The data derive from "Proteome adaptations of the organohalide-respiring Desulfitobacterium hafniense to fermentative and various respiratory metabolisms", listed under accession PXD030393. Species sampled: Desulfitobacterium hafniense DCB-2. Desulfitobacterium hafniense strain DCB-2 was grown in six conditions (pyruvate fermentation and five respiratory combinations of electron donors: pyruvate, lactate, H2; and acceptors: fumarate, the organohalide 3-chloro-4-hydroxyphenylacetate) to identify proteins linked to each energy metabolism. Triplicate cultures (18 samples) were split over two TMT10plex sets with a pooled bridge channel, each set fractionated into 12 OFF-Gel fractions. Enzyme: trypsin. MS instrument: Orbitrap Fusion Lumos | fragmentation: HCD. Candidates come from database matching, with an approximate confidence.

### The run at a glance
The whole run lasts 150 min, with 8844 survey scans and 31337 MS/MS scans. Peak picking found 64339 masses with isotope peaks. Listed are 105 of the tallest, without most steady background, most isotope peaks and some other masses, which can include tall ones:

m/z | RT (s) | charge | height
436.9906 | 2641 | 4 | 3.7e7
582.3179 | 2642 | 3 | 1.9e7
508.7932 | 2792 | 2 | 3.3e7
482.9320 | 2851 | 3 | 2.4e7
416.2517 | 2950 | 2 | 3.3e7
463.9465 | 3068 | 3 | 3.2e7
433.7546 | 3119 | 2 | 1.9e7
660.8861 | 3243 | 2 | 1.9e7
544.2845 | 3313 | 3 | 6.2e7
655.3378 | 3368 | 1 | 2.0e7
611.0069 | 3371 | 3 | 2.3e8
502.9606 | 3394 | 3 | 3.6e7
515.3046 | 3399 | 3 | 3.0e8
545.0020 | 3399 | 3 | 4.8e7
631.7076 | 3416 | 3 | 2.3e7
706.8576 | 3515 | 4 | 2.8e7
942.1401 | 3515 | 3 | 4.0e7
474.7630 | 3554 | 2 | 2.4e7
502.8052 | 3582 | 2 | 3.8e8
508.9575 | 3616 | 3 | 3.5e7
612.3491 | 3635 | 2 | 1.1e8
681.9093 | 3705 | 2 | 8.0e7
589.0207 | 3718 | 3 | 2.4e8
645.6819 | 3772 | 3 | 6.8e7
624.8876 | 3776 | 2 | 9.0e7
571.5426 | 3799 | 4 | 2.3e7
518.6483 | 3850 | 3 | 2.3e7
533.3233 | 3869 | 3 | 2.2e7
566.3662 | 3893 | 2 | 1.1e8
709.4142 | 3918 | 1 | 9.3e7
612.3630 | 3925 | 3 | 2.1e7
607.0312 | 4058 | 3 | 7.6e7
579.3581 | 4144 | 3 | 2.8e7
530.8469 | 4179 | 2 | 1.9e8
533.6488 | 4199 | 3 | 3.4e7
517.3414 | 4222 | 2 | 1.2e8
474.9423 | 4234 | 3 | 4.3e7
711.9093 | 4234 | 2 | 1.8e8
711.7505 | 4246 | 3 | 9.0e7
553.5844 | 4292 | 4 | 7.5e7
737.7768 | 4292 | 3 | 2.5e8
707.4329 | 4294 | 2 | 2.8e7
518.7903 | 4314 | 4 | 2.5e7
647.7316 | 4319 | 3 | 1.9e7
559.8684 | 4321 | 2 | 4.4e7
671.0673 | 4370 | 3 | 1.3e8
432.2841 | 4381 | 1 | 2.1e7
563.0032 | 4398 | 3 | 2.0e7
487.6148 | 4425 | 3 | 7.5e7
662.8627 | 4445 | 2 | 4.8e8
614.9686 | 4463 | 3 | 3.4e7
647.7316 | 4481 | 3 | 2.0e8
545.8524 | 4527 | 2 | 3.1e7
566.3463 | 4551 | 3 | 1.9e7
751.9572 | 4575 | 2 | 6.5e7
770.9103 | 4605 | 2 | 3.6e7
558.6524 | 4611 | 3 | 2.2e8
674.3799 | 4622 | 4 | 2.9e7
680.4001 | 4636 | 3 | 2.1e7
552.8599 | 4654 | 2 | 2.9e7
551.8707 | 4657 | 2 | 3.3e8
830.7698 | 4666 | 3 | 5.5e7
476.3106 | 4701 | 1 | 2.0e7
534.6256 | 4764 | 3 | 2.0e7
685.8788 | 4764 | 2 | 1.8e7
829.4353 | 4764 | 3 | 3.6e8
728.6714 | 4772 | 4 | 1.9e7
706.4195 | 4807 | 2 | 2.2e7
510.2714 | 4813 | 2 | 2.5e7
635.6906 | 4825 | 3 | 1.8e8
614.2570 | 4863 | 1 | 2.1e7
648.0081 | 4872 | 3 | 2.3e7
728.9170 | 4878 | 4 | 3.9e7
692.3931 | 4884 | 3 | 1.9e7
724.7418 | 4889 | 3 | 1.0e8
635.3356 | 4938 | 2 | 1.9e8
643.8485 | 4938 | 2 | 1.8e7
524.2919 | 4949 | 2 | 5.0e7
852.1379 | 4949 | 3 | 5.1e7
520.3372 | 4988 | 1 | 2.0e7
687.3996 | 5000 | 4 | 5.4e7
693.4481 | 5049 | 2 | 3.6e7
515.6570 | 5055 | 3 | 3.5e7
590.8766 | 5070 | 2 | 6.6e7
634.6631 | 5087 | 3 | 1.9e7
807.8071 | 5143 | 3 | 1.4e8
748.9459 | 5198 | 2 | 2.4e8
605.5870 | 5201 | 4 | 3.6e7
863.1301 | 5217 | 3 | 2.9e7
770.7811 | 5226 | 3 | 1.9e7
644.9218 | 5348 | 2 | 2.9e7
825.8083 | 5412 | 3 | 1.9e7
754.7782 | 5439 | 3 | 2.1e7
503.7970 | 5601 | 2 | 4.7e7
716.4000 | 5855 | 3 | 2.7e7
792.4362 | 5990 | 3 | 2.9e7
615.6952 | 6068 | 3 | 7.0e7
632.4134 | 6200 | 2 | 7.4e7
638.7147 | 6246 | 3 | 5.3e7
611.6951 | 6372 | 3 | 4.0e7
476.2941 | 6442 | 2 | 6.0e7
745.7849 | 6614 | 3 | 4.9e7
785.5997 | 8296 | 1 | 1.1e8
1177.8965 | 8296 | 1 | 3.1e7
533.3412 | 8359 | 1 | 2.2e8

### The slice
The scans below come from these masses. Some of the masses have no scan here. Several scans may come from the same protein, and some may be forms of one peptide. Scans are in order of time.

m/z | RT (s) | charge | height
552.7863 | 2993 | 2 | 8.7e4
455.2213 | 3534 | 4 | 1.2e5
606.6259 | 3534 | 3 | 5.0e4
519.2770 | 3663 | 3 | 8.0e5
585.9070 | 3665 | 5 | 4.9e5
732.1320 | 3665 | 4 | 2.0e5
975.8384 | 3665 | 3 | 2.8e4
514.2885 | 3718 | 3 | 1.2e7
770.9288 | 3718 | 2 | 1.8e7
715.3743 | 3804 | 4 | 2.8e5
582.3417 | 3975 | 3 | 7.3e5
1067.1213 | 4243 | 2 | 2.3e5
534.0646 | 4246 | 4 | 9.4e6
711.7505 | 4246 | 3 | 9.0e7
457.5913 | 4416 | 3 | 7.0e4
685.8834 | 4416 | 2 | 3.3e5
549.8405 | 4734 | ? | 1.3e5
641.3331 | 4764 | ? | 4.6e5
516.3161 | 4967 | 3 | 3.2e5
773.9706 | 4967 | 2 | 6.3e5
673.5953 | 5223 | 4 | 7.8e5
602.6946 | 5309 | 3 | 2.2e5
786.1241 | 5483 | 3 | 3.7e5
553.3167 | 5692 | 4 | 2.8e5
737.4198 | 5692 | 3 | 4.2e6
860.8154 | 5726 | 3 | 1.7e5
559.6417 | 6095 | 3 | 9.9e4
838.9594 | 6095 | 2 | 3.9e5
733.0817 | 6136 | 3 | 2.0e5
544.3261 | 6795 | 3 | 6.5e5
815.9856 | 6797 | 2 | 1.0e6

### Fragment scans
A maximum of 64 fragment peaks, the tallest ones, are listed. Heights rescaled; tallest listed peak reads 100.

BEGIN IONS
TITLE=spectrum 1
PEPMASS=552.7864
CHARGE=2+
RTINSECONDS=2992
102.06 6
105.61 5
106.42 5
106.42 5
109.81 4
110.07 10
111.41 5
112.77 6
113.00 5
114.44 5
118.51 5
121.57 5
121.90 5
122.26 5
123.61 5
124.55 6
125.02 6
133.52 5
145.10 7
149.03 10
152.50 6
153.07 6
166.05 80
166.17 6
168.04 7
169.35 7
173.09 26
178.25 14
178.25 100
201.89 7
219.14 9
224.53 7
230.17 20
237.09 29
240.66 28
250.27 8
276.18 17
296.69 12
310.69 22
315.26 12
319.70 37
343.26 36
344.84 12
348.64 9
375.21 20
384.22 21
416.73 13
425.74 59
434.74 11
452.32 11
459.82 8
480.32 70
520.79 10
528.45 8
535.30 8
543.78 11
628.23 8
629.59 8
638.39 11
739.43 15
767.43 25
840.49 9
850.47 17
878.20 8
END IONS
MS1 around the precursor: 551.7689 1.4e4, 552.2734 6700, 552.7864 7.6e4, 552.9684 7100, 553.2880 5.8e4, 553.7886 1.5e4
Peak labels:
imm E: 102.06
imm H: 110.07
y_1: 166.05
y_2-CH4SO: 173.09
tag ion: 230.17
y_2: 237.09
b_4-H2O++: 310.69
a_1: 315.26
b_4++: 319.70
b_1: 343.26
b_5-H2O++: 375.21
b_5++: 384.22
b_6-H2O++: 425.74
b_6++: 434.74
a_2: 452.32
b_2: 480.32
p-CH4SO++: 520.79
p-H2O++: 543.78
b_4: 638.39
a_5: 739.43
b_5: 767.43
b_6-H2O: 850.47
Proposed peptide: (+229.16)-LHASETAM(+15.99) - secure
Protein: Acyl-CoA dehydrogenase domain protein (Dhaf_2863, B8FXG7)

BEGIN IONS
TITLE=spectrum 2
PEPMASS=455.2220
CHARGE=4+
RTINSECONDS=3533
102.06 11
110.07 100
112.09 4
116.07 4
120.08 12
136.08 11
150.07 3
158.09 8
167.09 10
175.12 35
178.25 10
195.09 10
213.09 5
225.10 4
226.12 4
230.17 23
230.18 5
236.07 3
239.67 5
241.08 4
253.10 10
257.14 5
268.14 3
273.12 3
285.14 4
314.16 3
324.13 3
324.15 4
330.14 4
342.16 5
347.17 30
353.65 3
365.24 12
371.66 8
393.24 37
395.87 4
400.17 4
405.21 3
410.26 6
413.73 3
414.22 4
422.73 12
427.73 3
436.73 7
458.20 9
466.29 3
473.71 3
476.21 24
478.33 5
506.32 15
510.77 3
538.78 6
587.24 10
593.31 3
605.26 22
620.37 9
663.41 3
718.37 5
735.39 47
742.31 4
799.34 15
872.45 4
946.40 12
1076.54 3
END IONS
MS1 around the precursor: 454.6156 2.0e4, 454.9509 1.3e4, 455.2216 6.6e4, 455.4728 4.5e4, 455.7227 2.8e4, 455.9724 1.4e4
Peak labels:
imm E: 102.06
imm H: 110.07
imm R-NH3: 112.09
imm F: 120.08
imm Y: 136.08
y_1-NH3: 158.09
internal GH-CO: 167.09
y_1: 175.12
internal GH: 195.09
internal DH-CO: 225.10
tag ion: 230.17
internal DH: 253.10
internal HF-CO: 257.14
y_2-NH3: 273.12
internal HF: 285.14
internal GHE: 324.13
y_3-NH3: 330.14
internal HFG: 342.16
y_3: 347.17
a_1: 365.24
y_6++: 371.66
b_1: 393.24
y_7++: 400.17
b_5-H2O++: 427.73
b_5++: 436.73
y_4-H2O: 458.20
y_8++: 473.71
y_4: 476.21
a_2: 478.33
b_2: 506.32
b_7++: 538.78
y_5-H2O: 587.24
y_5: 605.26
b_3: 620.37
b_4-NH3: 718.37
b_4: 735.39
y_6: 742.31
y_7: 799.34
b_5: 872.45
y_8: 946.40
b_7: 1076.54
Proposed peptide: (+229.16)-YINDHFGHEEGDR - probable
Protein: Diguanylate cyclase (Dhaf_0567, B8FUY7)

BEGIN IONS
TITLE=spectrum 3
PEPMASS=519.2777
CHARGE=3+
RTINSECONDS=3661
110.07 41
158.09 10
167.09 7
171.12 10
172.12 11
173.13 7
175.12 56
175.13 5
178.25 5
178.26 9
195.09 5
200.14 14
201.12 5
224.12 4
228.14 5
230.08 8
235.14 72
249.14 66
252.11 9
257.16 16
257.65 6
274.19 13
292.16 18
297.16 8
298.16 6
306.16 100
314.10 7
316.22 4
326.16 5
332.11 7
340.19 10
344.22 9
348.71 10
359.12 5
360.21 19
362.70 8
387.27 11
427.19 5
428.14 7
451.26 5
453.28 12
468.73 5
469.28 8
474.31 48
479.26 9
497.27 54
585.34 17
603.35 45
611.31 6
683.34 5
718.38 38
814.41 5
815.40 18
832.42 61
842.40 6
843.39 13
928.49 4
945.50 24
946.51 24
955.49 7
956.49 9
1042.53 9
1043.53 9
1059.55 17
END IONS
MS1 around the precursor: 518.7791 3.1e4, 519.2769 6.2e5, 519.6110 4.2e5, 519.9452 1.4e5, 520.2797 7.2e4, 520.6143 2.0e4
Peak labels:
imm H: 110.07
y_1-NH3: 158.09
internal SL-CO: 173.13
y_1: 175.12
internal NL-CO: 200.14
internal SL: 201.12
internal NL: 228.14
internal ND: 230.08
b_3++: 249.14
y_2-NH3: 257.16
y_2: 274.19
b_4-H2O++: 297.16
b_4++: 306.16
internal DES-H2O: 314.10
a_2: 316.22
internal DES: 332.11
b_2: 344.22
internal NDE: 359.12
b_5++: 362.70
y_3: 387.27
b_7-NH3++: 468.73
a_3: 469.28
y_4: 474.31
b_3-H2O: 479.26
b_3: 497.27
y_5-H2O: 585.34
y_5: 603.35
b_4: 611.31
y_6: 718.38
y_7-H2O: 814.41
y_7-NH3: 815.40
y_7: 832.42
y_8-NH3: 928.49
y_8: 945.50
y_8 isotope: 946.51
y_9-NH3: 1042.53
y_9-NH3 isotope: 1043.53
y_9: 1059.55
Proposed peptide: (+229.16)-GGH(+15.99)NLNDESLVR - favoured
Protein: Urocanate reductase (Dhaf_4309, B8FUP4), if the peptide is right

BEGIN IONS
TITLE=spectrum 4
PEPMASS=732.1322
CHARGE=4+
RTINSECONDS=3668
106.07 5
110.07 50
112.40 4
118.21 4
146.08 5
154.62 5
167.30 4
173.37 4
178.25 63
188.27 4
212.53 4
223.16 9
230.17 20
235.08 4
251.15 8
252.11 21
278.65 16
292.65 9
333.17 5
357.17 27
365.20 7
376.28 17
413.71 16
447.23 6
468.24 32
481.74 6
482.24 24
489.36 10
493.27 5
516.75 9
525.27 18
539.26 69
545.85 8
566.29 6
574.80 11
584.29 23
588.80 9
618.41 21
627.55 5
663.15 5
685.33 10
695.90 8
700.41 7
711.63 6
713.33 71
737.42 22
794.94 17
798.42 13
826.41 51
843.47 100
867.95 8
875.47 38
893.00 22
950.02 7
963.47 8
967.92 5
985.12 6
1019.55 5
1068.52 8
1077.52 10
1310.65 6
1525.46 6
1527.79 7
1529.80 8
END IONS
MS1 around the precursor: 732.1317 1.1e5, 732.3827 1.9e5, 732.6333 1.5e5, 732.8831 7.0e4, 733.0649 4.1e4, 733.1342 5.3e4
Peak labels:
imm H: 110.07
internal LH-CO: 223.16
tag ion: 230.17
internal LH: 251.15
internal HN: 252.11
b_3++: 292.65
b_4++: 357.17
internal LHN: 365.20
y_1: 376.28
b_5++: 413.71
b_2: 447.23
b_6++: 482.24
y_2: 489.36
b_7++: 539.26
y_5++: 545.85
b_3: 584.29
b_8++: 588.80
y_3: 618.41
a_4: 685.33
y_8++: 695.90
b_4: 713.33
a_5: 798.42
b_5: 826.41
y_11-CH4SO++: 843.47
y_11++: 875.47
b_6: 963.47
b_7: 1077.52
Proposed peptide: (+229.16)-GC(+57.02)HELHNVPDM(+15.99)GNEK(+229.16)DEIK(+229.16) - secure
Protein: 4Fe-4S ferredoxin iron-sulfur binding domain protein (Dhaf_0259, B8G0Q8)

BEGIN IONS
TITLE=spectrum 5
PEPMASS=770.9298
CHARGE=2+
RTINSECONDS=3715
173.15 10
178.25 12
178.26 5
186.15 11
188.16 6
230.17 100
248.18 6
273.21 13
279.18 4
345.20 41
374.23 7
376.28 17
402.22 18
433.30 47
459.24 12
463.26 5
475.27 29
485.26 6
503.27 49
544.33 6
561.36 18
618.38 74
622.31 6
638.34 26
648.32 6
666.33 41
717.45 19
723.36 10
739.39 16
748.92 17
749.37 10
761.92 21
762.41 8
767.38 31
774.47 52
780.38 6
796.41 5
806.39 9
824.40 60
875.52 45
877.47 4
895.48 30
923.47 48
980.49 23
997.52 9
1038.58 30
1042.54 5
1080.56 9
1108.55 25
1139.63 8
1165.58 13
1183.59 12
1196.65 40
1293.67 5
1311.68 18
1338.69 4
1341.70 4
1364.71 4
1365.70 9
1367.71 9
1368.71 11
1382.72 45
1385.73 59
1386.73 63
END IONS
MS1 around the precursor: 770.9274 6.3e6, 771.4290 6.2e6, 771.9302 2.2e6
Peak labels:
tag ion: 230.17
b_1: 345.20
a_2: 374.23
y_1: 376.28
b_2: 402.22
y_2: 433.30
a_3: 475.27
b_3-H2O: 485.26
b_3: 503.27
y_3-NH3: 544.33
y_3: 561.36
y_4: 618.38
a_4: 638.34
b_4-H2O: 648.32
b_4: 666.33
y_5: 717.45
a_5: 739.39
b_5-H2O: 749.37
p-H2O++: 761.92
p-NH3++: 762.41
b_5: 767.38
y_6: 774.47
a_6: 796.41
b_6-H2O: 806.39
b_6: 824.40
y_7: 875.52
a_7: 895.48
b_7: 923.47
b_8: 980.49
y_8: 1038.58
a_9: 1080.56
b_9: 1108.55
y_9: 1139.63
b_10: 1165.58
y_10: 1196.65
Proposed peptide: (+229.16)-DGTYTGVGQGK(+229.16) - secure
Protein: Urocanate reductase (Dhaf_4309, B8FUP4)

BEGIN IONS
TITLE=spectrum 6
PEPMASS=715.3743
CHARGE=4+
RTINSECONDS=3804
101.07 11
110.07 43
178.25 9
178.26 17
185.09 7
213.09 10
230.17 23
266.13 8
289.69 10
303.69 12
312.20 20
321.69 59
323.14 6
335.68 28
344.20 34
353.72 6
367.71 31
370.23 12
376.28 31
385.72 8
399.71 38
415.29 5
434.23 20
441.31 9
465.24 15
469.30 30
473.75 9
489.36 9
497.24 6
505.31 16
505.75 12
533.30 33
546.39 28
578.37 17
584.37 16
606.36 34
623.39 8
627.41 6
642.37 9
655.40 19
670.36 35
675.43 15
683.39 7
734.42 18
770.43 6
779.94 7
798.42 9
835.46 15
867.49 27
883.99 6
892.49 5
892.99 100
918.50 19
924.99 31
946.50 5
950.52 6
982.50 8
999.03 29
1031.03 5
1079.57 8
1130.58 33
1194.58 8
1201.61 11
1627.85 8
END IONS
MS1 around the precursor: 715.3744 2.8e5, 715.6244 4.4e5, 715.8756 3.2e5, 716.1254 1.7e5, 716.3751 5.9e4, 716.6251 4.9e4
Peak labels:
imm Q: 101.07
imm H: 110.07
tag ion: 230.17
b_4++: 335.68
b_2-CH4SO: 370.23
y_1: 376.28
b_5++: 399.71
b_2: 434.23
b_3-CH4SO: 469.30
y_2: 489.36
b_7-NH3++: 497.24
a_3: 505.31
b_7++: 505.75
b_3: 533.30
y_3: 546.39
internal PEK(+229.16): 584.37
b_4-CH4SO: 606.36
a_4: 642.37
internal PEK(+229.16)A: 655.40
b_4: 670.36
y_4: 675.43
b_5-CH4SO: 734.42
a_5: 770.43
b_5: 798.42
y_5: 835.46
internal PDPEK(+229.16)A: 867.49
y_12-CH4SO++: 892.99
y_6-CH4SO: 918.50
y_12++: 924.99
b_7-CH4SO: 946.50
y_6: 982.50
y_14-CH4SO++: 999.03
y_14++: 1031.03
y_8-CH4SO: 1130.58
y_8: 1194.58
y_9-CH4SO: 1201.61
Proposed peptide: (+229.16)-GM(+15.99)VHQPDPEK(+229.16)APDM(+15.99)C(+57.02)EGIK(+229.16) - secure
Protein: Phospho-2-dehydro-3-deoxyheptonate aldolase (Dhaf_2517, B8FUD1)

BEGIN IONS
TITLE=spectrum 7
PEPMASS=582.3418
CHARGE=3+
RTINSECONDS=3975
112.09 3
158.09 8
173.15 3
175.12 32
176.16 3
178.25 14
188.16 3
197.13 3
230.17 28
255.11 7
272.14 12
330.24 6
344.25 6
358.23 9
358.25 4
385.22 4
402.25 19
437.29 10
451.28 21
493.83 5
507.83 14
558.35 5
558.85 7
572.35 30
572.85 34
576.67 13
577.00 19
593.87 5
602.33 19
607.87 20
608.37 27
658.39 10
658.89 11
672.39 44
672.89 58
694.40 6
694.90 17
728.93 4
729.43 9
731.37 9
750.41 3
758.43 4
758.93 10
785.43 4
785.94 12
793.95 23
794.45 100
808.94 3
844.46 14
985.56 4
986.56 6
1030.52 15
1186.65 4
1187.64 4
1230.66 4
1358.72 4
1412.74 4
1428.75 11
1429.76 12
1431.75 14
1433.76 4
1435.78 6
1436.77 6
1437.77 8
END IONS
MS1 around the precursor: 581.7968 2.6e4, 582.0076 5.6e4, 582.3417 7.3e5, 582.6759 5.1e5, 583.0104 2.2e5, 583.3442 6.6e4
Peak labels:
imm R-NH3: 112.09
y_1-NH3: 158.09
y_1: 175.12
tag ion: 230.17
y_2-NH3: 272.14
a_1: 330.24
b_1: 358.23
b_2++: 358.25
y_3-NH3: 385.22
y_3: 402.25
b_4++: 451.28
b_5++: 507.83
b_6++: 572.35
b_6++ isotope: 572.85
p-NH3+++: 576.67
p-NH3+++ isotope: 577.00
y_5: 602.33
b_7++: 607.87
b_7++ isotope: 608.37
b_8++: 672.39
b_8++ isotope: 672.89
y_10++: 694.40
b_9++: 728.93
y_6: 731.37
y_7: 844.46
y_9: 1030.52
Proposed peptide: (+229.16)-QK(+229.16)GELEAEINR - secure
Protein: Nuclease SbcCD subunit C (Dhaf_0760, B8FW38)

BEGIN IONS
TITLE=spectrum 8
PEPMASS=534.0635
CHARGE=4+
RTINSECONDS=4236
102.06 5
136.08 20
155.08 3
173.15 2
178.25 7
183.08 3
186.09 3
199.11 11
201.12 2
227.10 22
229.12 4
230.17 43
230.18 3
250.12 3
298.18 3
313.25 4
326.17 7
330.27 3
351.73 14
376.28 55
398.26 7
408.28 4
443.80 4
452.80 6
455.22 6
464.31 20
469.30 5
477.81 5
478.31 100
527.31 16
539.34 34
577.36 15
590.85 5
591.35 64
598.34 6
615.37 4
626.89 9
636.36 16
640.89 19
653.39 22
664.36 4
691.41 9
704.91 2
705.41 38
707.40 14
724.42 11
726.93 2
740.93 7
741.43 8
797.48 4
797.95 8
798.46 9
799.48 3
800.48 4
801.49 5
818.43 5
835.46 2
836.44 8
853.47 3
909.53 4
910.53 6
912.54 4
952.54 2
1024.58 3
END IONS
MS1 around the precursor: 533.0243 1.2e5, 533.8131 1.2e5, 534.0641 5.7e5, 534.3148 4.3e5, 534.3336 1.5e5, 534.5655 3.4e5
Peak labels:
imm E: 102.06
imm Y: 136.08
internal AN: 186.09
internal PE-CO: 199.11
internal EV-CO: 201.12
internal PE: 227.10
internal EV: 229.12
tag ion: 230.17
internal PEV: 326.17
y_1: 376.28
b_2: 398.26
internal PEVE: 455.22
b_5-H2O++: 469.30
b_5++: 478.31
b_3: 527.31
y_2: 539.34
b_7++: 591.35
b_4: 598.34
y_3-NH3: 636.36
b_8++: 640.89
y_3: 653.39
b_9++: 705.41
y_4-NH3: 707.40
y_4: 724.42
b_10++: 740.93
b_10++ isotope: 741.43
b_11++: 797.95
b_11++ isotope: 798.46
y_5-H2O: 835.46
y_5-NH3: 836.44
y_5: 853.47
y_6: 952.54
Proposed peptide: (+229.16)-PAEAK(+229.16)PEVEANYK(+229.16) - secure
Protein: Urocanate reductase (Dhaf_4309, B8FUP4)

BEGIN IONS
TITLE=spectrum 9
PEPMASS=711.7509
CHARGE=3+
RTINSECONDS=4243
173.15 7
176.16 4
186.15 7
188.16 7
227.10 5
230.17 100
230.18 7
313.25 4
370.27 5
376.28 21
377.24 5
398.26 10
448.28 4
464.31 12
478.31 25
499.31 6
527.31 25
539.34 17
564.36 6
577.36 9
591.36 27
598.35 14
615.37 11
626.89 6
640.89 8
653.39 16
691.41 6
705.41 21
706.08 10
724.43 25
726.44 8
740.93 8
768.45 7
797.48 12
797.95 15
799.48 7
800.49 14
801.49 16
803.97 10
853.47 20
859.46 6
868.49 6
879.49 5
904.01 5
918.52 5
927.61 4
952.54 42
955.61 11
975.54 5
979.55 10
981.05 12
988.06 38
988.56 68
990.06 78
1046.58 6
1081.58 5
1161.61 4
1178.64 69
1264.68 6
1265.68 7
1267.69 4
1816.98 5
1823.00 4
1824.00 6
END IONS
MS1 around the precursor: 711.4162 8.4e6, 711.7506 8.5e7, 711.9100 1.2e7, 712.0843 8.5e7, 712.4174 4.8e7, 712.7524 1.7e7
The same neutral mass as scan 8, at another charge and at about the same time. The peaks in common include scan 8's b_10++, b_11++, y_1, y_2, y_3, y_4, y_5 and y_6.
Peak labels:
internal PE: 227.10
tag ion: 230.17
a_2: 370.27
y_1: 376.28
b_2: 398.26
b_5++: 478.31
a_3: 499.31
b_3: 527.31
y_2: 539.34
b_7++: 591.36
b_4: 598.35
b_8++: 640.89
y_3: 653.39
b_9++: 705.41
p-NH3+++: 706.08
y_4: 724.43
b_10++: 740.93
y_9++: 768.45
b_11++: 797.95
y_10++: 803.97
y_5: 853.47
y_11++: 868.49
b_12++: 879.49
y_12++: 904.01
a_5: 927.61
y_6: 952.54
b_5: 955.61
y_7: 1081.58
y_8-NH3: 1161.61
y_8: 1178.64
Proposed peptide: (+229.16)-PAEAK(+229.16)PEVEANYK(+229.16) - secure
Protein: Urocanate reductase (Dhaf_4309, B8FUP4)

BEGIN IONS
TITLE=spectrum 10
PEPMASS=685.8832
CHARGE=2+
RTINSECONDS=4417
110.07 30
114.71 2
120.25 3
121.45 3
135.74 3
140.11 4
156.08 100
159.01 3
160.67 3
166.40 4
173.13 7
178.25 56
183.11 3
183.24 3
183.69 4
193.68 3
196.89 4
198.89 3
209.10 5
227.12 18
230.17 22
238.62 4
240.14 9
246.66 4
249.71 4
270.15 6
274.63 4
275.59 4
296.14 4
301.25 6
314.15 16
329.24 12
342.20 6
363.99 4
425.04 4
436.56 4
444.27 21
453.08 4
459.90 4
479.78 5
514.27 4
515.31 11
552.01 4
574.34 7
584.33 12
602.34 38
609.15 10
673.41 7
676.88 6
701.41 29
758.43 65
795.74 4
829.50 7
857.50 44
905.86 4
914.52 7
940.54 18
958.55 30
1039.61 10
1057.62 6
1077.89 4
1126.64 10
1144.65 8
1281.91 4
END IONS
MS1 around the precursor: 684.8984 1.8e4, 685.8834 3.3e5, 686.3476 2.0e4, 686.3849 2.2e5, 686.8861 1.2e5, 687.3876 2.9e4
Peak labels:
imm H: 110.07
y_1: 156.08
y_2-H2O: 209.10
y_2: 227.12
tag ion: 230.17
y_3-H2O: 296.14
a_1: 301.25
y_3: 314.15
b_1: 329.24
b_2: 444.27
y_5: 514.27
b_3: 515.31
a_4: 574.34
b_4-H2O: 584.33
b_4: 602.34
a_5: 673.41
p-H2O++: 676.88
b_5: 701.41
b_6: 758.43
a_7: 829.50
b_7: 857.50
b_8-H2O: 940.54
b_8: 958.55
b_9-H2O: 1039.61
b_9: 1057.62
b_10-H2O: 1126.64
b_10: 1144.65
Proposed peptide: (+229.16)-VDASVGVTVSAH - secure
Protein: Acyl-CoA dehydrogenase domain protein (Dhaf_2863, B8FXG7)

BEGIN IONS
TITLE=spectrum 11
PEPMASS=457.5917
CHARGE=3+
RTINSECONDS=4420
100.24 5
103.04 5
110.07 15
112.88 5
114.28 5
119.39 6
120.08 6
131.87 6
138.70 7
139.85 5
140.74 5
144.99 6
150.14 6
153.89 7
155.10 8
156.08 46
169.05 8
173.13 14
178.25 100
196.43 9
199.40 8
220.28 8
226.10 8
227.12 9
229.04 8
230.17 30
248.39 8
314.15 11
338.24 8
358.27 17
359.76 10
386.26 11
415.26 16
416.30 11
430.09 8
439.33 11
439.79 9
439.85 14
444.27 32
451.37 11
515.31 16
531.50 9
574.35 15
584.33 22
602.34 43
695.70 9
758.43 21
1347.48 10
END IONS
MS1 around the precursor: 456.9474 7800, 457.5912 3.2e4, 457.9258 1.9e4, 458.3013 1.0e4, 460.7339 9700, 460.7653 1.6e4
Same neutral mass as scan 10, in a different charge state and at about the same time. Recurring here: scan 10's b_2, b_3, b_4, b_6, y_1, y_2 and y_3.
Peak labels:
imm H: 110.07
y_1: 156.08
y_2: 227.12
tag ion: 230.17
y_3: 314.15
b_2: 444.27
b_3: 515.31
a_4: 574.35
b_4-H2O: 584.33
b_4: 602.34
b_6: 758.43
Proposed peptide: (+229.16)-VDASVGVTVSAH - secure
Protein: Acyl-CoA dehydrogenase domain protein (Dhaf_2863, B8FXG7)

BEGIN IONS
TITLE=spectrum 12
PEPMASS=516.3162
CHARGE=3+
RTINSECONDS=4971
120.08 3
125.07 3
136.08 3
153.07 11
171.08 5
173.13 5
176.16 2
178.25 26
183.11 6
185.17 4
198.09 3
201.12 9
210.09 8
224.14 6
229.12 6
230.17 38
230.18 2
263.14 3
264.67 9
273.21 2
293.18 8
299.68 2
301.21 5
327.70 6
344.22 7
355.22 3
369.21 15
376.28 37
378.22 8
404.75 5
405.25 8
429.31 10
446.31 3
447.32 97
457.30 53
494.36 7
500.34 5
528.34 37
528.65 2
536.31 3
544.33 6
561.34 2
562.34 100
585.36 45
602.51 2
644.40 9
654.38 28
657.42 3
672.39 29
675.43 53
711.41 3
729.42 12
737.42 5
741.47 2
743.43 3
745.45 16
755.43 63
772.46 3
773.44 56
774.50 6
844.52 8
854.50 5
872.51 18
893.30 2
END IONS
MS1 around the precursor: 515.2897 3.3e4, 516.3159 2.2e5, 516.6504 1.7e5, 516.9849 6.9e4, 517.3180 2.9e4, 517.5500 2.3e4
Peak labels:
internal TV-CO: 173.13
internal TV-H2O: 183.11
internal TV: 201.12
internal LD: 229.12
tag ion: 230.17
b_2: 344.22
y_1: 376.28
a_3: 429.31
y_2: 447.32
b_3: 457.30
a_4: 500.34
b_4: 528.34
y_3-H2O: 544.33
y_3: 562.34
b_5: 585.36
a_6: 644.40
b_6-H2O: 654.38
y_4-H2O: 657.42
b_6: 672.39
y_4: 675.43
a_7: 745.45
b_7-H2O: 755.43
b_7: 773.44
y_5: 774.50
a_8: 844.52
b_8-H2O: 854.50
b_8: 872.51
Proposed peptide: (+229.16)-GGLAGSTVLDAK(+229.16) - secure
Protein: 2-hydroxy-3-oxopropionate reductase (Dhaf_1173, B8G116)

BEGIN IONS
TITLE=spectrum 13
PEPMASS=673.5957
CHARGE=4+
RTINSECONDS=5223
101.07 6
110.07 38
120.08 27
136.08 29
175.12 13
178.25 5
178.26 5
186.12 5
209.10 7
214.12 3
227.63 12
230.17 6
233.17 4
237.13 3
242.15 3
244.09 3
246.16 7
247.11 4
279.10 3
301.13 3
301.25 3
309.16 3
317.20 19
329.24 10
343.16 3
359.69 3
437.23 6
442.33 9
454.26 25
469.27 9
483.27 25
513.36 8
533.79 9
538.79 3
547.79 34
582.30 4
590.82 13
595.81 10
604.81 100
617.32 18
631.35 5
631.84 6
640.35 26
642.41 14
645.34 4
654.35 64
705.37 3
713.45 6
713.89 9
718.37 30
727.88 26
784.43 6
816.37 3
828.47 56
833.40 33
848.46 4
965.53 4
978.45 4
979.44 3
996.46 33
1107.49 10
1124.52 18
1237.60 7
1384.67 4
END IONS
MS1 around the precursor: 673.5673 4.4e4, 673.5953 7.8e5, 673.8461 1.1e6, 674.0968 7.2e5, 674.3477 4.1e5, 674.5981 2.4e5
Peak labels:
imm Q: 101.07
imm H: 110.07
imm F: 120.08
imm Y: 136.08
y_1: 175.12
internal NV-CO: 186.12
internal HA: 209.10
internal NV: 214.12
y_4++: 227.63
tag ion: 230.17
internal LQ: 242.15
internal EN: 244.09
y_2: 246.16
internal YD: 279.10
internal YH: 301.13
a_1: 301.25
y_5++: 309.16
y_3: 317.20
b_1: 329.24
internal ENV: 343.16
y_6++: 359.69
y_4-NH3: 437.23
b_2: 442.33
y_4: 454.26
b_7++: 483.27
b_3: 513.36
b_8-H2O++: 538.79
b_8++: 547.79
b_9-H2O++: 595.81
b_9++: 604.81
y_5: 617.32
b_4: 642.41
b_10-H2O++: 645.34
b_10++: 654.35
b_5: 713.45
y_6: 718.37
b_11++: 727.88
b_12++: 784.43
y_7-NH3: 816.37
b_6: 828.47
y_7: 833.40
b_13++: 848.46
b_7: 965.53
y_8-H2O: 978.45
y_8-NH3: 979.44
y_8: 996.46
y_9-NH3: 1107.49
y_9: 1124.52
y_10: 1237.60
y_11: 1384.67
Proposed peptide: (+229.16)-VIAEADHENVFLQYDTYHAAR - secure
Protein: Hydroxypyruvate isomerase (Dhaf_1174, B8G117)

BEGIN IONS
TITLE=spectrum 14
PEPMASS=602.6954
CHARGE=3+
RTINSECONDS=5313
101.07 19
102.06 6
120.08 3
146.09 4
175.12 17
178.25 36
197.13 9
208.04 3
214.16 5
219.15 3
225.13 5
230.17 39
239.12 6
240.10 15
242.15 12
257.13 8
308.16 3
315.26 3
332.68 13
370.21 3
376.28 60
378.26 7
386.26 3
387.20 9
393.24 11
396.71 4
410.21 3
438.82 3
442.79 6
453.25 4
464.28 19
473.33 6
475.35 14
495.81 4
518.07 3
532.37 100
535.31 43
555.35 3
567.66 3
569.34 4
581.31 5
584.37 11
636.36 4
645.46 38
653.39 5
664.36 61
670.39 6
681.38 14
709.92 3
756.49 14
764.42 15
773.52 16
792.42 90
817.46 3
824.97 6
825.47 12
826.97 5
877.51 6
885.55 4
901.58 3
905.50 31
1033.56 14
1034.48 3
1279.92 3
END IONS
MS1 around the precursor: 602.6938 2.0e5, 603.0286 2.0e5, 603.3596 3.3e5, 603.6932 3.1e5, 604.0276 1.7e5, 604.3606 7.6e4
Peak labels:
imm Q: 101.07
imm E: 102.06
internal QL-CO: 214.16
tag ion: 230.17
internal QL: 242.15
internal QQ: 257.13
internal QLQ: 370.21
y_1: 376.28
b_1: 393.24
b_2: 464.28
y_2: 475.35
y_3: 532.37
b_3: 535.31
a_4: 636.36
y_4: 645.46
b_4: 664.36
y_5-NH3: 756.49
a_5: 764.42
y_5: 773.52
b_5: 792.42
a_6: 877.51
y_6: 901.58
b_6: 905.50
b_7: 1033.56
Proposed peptide: (+229.16)-YAAEQLQQIGVK(+229.16) - secure
Protein: Hydroxypyruvate isomerase (Dhaf_1174, B8G117)

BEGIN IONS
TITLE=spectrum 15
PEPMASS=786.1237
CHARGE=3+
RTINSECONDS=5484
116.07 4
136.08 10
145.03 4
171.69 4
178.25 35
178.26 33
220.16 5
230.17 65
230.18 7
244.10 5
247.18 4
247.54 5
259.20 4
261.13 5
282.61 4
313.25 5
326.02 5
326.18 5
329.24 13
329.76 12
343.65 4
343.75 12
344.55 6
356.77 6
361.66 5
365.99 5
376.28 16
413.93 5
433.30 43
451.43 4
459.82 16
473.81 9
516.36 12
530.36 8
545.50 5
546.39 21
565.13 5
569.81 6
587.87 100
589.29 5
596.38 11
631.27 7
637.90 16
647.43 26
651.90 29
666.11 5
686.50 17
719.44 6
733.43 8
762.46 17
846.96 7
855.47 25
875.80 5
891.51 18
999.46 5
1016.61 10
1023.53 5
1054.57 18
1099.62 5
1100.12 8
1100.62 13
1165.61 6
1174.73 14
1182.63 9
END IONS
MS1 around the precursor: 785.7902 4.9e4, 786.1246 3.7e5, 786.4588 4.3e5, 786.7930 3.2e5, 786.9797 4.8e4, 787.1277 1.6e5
Peak labels:
imm Y: 136.08
tag ion: 230.17
internal DQ: 244.10
internal PY: 261.13
b_1: 329.24
b_2++: 343.75
y_1: 376.28
y_2: 433.30
b_4++: 473.81
b_5++: 530.36
y_3: 546.39
b_6++: 587.87
y_4: 647.43
b_7++: 651.90
b_2: 686.50
b_8++: 733.43
y_5: 762.46
b_10-NH3++: 846.96
b_10++: 855.47
y_6: 891.51
y_7: 1054.57
y_8-NH3: 1165.61
b_6: 1174.73
y_8: 1182.63
Proposed peptide: (+229.16)-VK(+229.16)PYLDQYEDTLGK(+229.16) - secure
Protein: Nuclease SbcCD subunit C (Dhaf_0760, B8FW38)

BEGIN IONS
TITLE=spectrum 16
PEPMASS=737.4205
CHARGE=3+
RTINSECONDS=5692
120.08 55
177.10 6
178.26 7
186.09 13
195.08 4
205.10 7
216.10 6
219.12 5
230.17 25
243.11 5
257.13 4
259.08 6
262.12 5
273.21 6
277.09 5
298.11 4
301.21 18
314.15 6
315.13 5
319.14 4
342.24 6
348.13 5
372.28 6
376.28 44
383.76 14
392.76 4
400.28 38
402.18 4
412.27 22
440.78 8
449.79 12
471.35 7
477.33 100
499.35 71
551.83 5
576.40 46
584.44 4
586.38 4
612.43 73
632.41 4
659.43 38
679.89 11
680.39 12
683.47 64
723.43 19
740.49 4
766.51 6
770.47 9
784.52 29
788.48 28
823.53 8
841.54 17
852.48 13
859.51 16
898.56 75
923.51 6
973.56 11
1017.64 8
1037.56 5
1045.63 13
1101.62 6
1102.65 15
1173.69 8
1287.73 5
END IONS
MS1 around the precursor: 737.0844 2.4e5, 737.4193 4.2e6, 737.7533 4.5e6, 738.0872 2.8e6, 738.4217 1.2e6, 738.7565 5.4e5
Peak labels:
imm F: 120.08
internal GF-CO: 177.10
internal AN: 186.09
internal GF: 205.10
internal TGG: 216.10
tag ion: 230.17
internal GAN: 243.11
internal ANA: 257.13
internal EM(+15.99)-H2O: 259.08
internal GGF: 262.12
a_1: 273.21
internal EM(+15.99): 277.09
b_1: 301.21
internal GANA: 314.15
internal NAE: 315.13
internal GGFG: 319.14
internal AEM(+15.99): 348.13
a_2: 372.28
y_1: 376.28
b_2: 400.28
a_3: 471.35
y_2: 477.33
b_3: 499.35
y_3: 576.40
a_4: 584.44
b_4: 612.43
y_4-CH4SO: 659.43
b_5: 683.47
y_4: 723.43
b_6-H2O: 766.51
b_6: 784.52
y_5-CH4SO: 788.48
b_7-H2O: 823.53
b_7: 841.54
y_5: 852.48
y_6-CH4SO: 859.51
b_8: 898.56
y_6: 923.51
y_7-CH4SO: 973.56
a_9: 1017.64
y_7: 1037.56
b_9: 1045.63
y_9-CH4SO: 1101.62
b_10: 1102.65
b_11: 1173.69
b_12: 1287.73
Proposed peptide: (+229.16)-AVVLATGGFGANAEM(+15.99)VTK(+229.16) - secure
Protein: Urocanate reductase (Dhaf_4309, B8FUP4)

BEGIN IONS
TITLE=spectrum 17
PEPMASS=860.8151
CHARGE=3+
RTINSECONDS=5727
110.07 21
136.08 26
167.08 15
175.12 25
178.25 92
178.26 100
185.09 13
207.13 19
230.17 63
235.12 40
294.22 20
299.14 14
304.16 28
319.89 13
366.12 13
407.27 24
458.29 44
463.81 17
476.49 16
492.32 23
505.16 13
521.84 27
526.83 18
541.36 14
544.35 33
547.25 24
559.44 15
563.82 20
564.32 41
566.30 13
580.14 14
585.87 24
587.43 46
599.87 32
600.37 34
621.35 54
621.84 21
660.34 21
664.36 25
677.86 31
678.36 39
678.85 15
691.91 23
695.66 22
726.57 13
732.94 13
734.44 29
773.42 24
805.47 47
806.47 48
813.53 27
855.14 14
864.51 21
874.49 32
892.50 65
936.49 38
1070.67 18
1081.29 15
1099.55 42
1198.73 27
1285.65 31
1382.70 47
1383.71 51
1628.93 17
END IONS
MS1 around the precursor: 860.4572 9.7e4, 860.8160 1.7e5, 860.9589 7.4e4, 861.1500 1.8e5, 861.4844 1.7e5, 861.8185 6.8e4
Peak labels:
imm Y: 136.08
y_1: 175.12
tag ion: 230.17
b_1++: 294.22
y_2: 304.16
b_3++: 407.27
b_4++: 463.81
b_5++: 492.32
b_6-H2O++: 526.83
y_5: 547.25
a_1: 559.44
b_1: 587.43
b_7++: 599.87
b_7++ isotope: 600.37
y_6: 660.34
b_9++: 691.91
b_10-NH3++: 732.94
y_7: 773.42
b_3: 813.53
p-NH3+++: 855.14
y_8: 936.49
b_6: 1070.67
y_9: 1099.55
b_7: 1198.73
y_11: 1285.65
y_12: 1382.70
y_12 isotope: 1383.71
Proposed peptide: (+229.16)-K(+229.16)PELGSQPSVYYLIGGEER - secure
Protein: 4Fe-4S ferredoxin iron-sulfur binding domain protein (Dhaf_0259, B8G0Q8)

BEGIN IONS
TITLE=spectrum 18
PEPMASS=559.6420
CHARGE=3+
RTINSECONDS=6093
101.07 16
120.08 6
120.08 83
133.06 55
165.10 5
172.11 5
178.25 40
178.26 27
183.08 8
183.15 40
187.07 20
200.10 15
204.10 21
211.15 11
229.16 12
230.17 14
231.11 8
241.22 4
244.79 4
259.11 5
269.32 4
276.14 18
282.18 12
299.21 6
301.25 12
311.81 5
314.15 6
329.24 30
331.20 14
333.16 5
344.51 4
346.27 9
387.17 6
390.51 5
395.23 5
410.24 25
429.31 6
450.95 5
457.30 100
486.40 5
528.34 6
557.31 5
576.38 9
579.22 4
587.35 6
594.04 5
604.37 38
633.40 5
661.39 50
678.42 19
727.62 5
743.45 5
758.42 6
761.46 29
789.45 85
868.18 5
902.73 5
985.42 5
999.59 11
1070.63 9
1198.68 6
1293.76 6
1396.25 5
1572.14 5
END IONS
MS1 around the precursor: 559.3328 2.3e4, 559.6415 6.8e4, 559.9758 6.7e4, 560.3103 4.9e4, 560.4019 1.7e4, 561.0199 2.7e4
Peak labels:
imm Q: 101.07
imm F: 120.08
y_1: 133.06
internal AQ-CO: 172.11
internal PI-CO: 183.15
y_2-NH3: 187.07
internal AQ: 200.10
y_2: 204.10
internal PI: 211.15
tag ion: 230.17
internal QF: 276.14
internal PIA: 282.18
a_1: 301.25
y_3-H2O: 314.15
b_1: 329.24
internal QFG: 333.16
internal QPIA: 410.24
a_2: 429.31
b_2: 457.30
internal PIAQF: 557.31
a_3: 576.38
b_3-NH3: 587.35
b_3: 604.37
a_4: 633.40
b_4: 661.39
a_5: 761.46
b_5: 789.45
b_7: 999.59
b_8: 1070.63
b_9: 1198.68
Proposed peptide: (+229.16)-VQFGQPIAQFQAN - secure
Protein: Acyl-CoA dehydrogenase domain protein (Dhaf_2863, B8FXG7)

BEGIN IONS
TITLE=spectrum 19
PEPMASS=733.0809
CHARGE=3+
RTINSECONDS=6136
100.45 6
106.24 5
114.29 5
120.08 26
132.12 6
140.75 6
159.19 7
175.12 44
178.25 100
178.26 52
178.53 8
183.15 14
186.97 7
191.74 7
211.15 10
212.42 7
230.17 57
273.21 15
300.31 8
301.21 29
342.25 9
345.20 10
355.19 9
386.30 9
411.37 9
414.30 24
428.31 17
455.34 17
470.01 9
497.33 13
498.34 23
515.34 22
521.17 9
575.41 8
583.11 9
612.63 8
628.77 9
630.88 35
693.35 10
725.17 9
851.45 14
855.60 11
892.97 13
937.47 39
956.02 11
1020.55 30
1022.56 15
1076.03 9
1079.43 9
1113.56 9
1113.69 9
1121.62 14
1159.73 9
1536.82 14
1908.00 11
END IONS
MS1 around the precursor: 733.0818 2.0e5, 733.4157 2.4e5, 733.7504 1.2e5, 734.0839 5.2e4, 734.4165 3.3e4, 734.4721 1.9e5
Peak labels:
imm F: 120.08
y_1: 175.12
tag ion: 230.17
a_1: 273.21
b_1: 301.21
a_2: 386.30
b_2: 414.30
y_5++: 428.31
b_3-H2O: 497.33
y_4: 498.34
b_3: 515.34
y_8++: 630.88
y_5: 855.60
b_6: 937.47
y_7: 1113.69
Proposed peptide: (+229.16)-AITFC(+57.02)DFEEK(+229.16)PLLR - secure
Protein: DEAD/DEAH box helicase domain protein (Dhaf_1595, B8FPB9)

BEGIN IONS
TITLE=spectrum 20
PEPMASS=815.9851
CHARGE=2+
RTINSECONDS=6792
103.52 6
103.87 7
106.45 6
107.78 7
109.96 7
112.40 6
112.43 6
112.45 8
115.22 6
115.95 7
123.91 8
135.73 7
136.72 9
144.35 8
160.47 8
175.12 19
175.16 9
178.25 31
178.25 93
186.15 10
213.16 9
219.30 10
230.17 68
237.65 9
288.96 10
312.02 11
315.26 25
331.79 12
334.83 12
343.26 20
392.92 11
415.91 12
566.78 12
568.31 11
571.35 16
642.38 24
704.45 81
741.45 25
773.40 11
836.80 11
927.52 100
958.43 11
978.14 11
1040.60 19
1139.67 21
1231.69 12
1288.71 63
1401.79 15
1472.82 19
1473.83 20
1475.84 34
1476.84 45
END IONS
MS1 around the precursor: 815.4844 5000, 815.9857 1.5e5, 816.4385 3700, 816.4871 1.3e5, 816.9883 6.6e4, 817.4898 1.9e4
Peak labels:
y_1: 175.12
internal IV: 213.16
tag ion: 230.17
a_1: 315.26
b_1: 343.26
b_4: 571.35
b_5: 642.38
y_6: 704.45
b_6: 741.45
b_8: 927.52
b_9: 1040.60
b_10: 1139.67
y_12: 1231.69
y_13: 1288.71
Proposed peptide: (+229.16)-LGGNAVADIVIFGR - secure
Protein: Urocanate reductase (Dhaf_4309, B8FUP4)

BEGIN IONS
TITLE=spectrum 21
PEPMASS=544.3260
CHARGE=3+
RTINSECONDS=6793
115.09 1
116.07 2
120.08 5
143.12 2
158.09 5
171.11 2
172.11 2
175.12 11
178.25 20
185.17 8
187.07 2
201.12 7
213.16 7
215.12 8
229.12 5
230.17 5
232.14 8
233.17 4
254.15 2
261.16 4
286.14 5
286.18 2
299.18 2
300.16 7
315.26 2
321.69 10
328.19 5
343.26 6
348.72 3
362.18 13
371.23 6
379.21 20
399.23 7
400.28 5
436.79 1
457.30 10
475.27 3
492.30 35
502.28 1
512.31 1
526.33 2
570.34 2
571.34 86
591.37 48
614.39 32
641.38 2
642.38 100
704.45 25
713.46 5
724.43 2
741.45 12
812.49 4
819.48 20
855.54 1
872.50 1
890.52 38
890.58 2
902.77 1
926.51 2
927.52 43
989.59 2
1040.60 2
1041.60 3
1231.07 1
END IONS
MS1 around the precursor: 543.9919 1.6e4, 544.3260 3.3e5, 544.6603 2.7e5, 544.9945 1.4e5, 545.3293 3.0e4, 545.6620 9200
Same neutral mass as scan 20, at another charge and at about the same time. Recurring here: scan 20's b_1, b_4, b_5, b_6, b_8, b_9, y_1 and y_6.
Peak labels:
imm F: 120.08
internal AV-CO: 143.12
y_1-NH3: 158.09
internal AV: 171.11
y_1: 175.12
internal IV-CO: 185.17
internal AD: 187.07
internal DI-CO: 201.12
internal IV: 213.16
y_2-NH3: 215.12
internal DI: 229.12
tag ion: 230.17
y_2: 232.14
internal IF-CO: 233.17
internal IF: 261.16
internal VAD: 286.14
internal ADI: 300.16
a_1: 315.26
internal DIV: 328.19
b_1: 343.26
y_3-NH3: 362.18
y_3: 379.21
internal VADI: 399.23
b_2: 400.28
b_3: 457.30
y_4-NH3: 475.27
y_4: 492.30
b_4: 571.34
y_5: 591.37
a_5: 614.39
b_5: 642.38
y_6: 704.45
a_6: 713.46
b_6-NH3: 724.43
b_6: 741.45
b_7: 812.49
y_7: 819.48
y_8-H2O: 872.50
y_8: 890.52
b_8: 927.52
y_9: 989.59
b_9: 1040.60
Proposed peptide: (+229.16)-LGGNAVADIVIFGR - secure
Protein: Urocanate reductase (Dhaf_4309, B8FUP4)

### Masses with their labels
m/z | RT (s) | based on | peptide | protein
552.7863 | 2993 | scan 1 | (+229.16)-LHASETAM(+15.99) | Acyl-CoA dehydrogenase domain protein (B8FXG7)
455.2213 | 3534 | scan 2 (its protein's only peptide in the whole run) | (+229.16)-YINDHFGHEEGDR | Diguanylate cyclase (B8FUY7) (rests on one peptide)
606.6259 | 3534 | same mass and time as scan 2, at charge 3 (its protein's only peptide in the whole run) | (+229.16)-YINDHFGHEEGDR | Diguanylate cyclase (B8FUY7) (rests on one peptide)
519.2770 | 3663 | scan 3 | (+229.16)-GGH(+15.99)NLNDESLVR (uncertain) | Urocanate reductase (B8FUP4), if the peptide is right
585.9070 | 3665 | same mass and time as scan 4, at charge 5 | (+229.16)-GC(+57.02)HELHNVPDM(+15.99)GNEK(+229.16)DEIK(+229.16) | 4Fe-4S ferredoxin iron-sulfur binding domain protein (B8G0Q8)
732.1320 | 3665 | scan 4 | (+229.16)-GC(+57.02)HELHNVPDM(+15.99)GNEK(+229.16)DEIK(+229.16) | 4Fe-4S ferredoxin iron-sulfur binding domain protein (B8G0Q8)
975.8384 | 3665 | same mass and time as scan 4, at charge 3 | (+229.16)-GC(+57.02)HELHNVPDM(+15.99)GNEK(+229.16)DEIK(+229.16) | 4Fe-4S ferredoxin iron-sulfur binding domain protein (B8G0Q8)
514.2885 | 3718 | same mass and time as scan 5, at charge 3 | (+229.16)-DGTYTGVGQGK(+229.16) | Urocanate reductase (B8FUP4)
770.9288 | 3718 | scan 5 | (+229.16)-DGTYTGVGQGK(+229.16) | Urocanate reductase (B8FUP4)
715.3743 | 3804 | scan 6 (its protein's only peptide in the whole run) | (+229.16)-GM(+15.99)VHQPDPEK(+229.16)APDM(+15.99)C(+57.02)EGIK(+229.16) | Phospho-2-dehydro-3-deoxyheptonate aldolase (B8FUD1) (rests on one peptide)
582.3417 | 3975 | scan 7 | (+229.16)-QK(+229.16)GELEAEINR | Nuclease SbcCD subunit C (B8FW38)
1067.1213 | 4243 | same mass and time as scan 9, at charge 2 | (+229.16)-PAEAK(+229.16)PEVEANYK(+229.16) | Urocanate reductase (B8FUP4)
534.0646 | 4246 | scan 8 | (+229.16)-PAEAK(+229.16)PEVEANYK(+229.16) | Urocanate reductase (B8FUP4)
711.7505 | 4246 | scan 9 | (+229.16)-PAEAK(+229.16)PEVEANYK(+229.16) | Urocanate reductase (B8FUP4)
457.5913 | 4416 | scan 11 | (+229.16)-VDASVGVTVSAH | Acyl-CoA dehydrogenase domain protein (B8FXG7)
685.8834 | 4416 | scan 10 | (+229.16)-VDASVGVTVSAH | Acyl-CoA dehydrogenase domain protein (B8FXG7)
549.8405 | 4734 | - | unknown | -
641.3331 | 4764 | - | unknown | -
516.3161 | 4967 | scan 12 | (+229.16)-GGLAGSTVLDAK(+229.16) | 2-hydroxy-3-oxopropionate reductase (B8G116)
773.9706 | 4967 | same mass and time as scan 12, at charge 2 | (+229.16)-GGLAGSTVLDAK(+229.16) | 2-hydroxy-3-oxopropionate reductase (B8G116)
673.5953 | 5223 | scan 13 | (+229.16)-VIAEADHENVFLQYDTYHAAR | Hydroxypyruvate isomerase (B8G117)
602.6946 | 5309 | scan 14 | (+229.16)-YAAEQLQQIGVK(+229.16) | Hydroxypyruvate isomerase (B8G117)
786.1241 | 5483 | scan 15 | (+229.16)-VK(+229.16)PYLDQYEDTLGK(+229.16) | Nuclease SbcCD subunit C (B8FW38)
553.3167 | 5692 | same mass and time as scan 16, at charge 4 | (+229.16)-AVVLATGGFGANAEM(+15.99)VTK(+229.16) | Urocanate reductase (B8FUP4)
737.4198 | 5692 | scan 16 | (+229.16)-AVVLATGGFGANAEM(+15.99)VTK(+229.16) | Urocanate reductase (B8FUP4)
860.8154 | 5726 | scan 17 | (+229.16)-K(+229.16)PELGSQPSVYYLIGGEER | 4Fe-4S ferredoxin iron-sulfur binding domain protein (B8G0Q8)
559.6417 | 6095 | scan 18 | (+229.16)-VQFGQPIAQFQAN | Acyl-CoA dehydrogenase domain protein (B8FXG7)
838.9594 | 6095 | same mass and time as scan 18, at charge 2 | (+229.16)-VQFGQPIAQFQAN | Acyl-CoA dehydrogenase domain protein (B8FXG7)
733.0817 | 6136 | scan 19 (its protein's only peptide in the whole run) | (+229.16)-AITFC(+57.02)DFEEK(+229.16)PLLR | DEAD/DEAH box helicase domain protein (B8FPB9) (rests on one peptide)
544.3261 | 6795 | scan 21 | (+229.16)-LGGNAVADIVIFGR | Urocanate reductase (B8FUP4)
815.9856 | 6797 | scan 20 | (+229.16)-LGGNAVADIVIFGR | Urocanate reductase (B8FUP4)

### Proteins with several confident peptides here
- Scans 1, 10, 11 and 18: 3 peptides of Acyl-CoA dehydrogenase domain protein (Dhaf_2863, B8FXG7). These scans cover residues 79-90, 269-281 and 321-328 of its 380 residues.
- Scans 4 and 17: 2 peptides of 4Fe-4S ferredoxin iron-sulfur binding domain protein (Dhaf_0259, B8G0Q8). These scans cover residues 71-89 and 245-263 of its 264 residues.
- Scans 5, 8, 9, 16, 20 and 21: 4 peptides of Urocanate reductase (Dhaf_4309, B8FUP4). These scans cover residues 224-241, 461-474 and 501-524 of its 598 residues. Scan 3 may belong here too.
- Scans 7 and 15: 2 peptides of Nuclease SbcCD subunit C (Dhaf_0760, B8FW38). These scans cover residues 288-301 and 673-683 of its 1165 residues.
- Scans 13 and 14: 2 peptides of Hydroxypyruvate isomerase (Dhaf_1174, B8G117). These scans cover residues 132-143 and 168-188 of its 262 residues.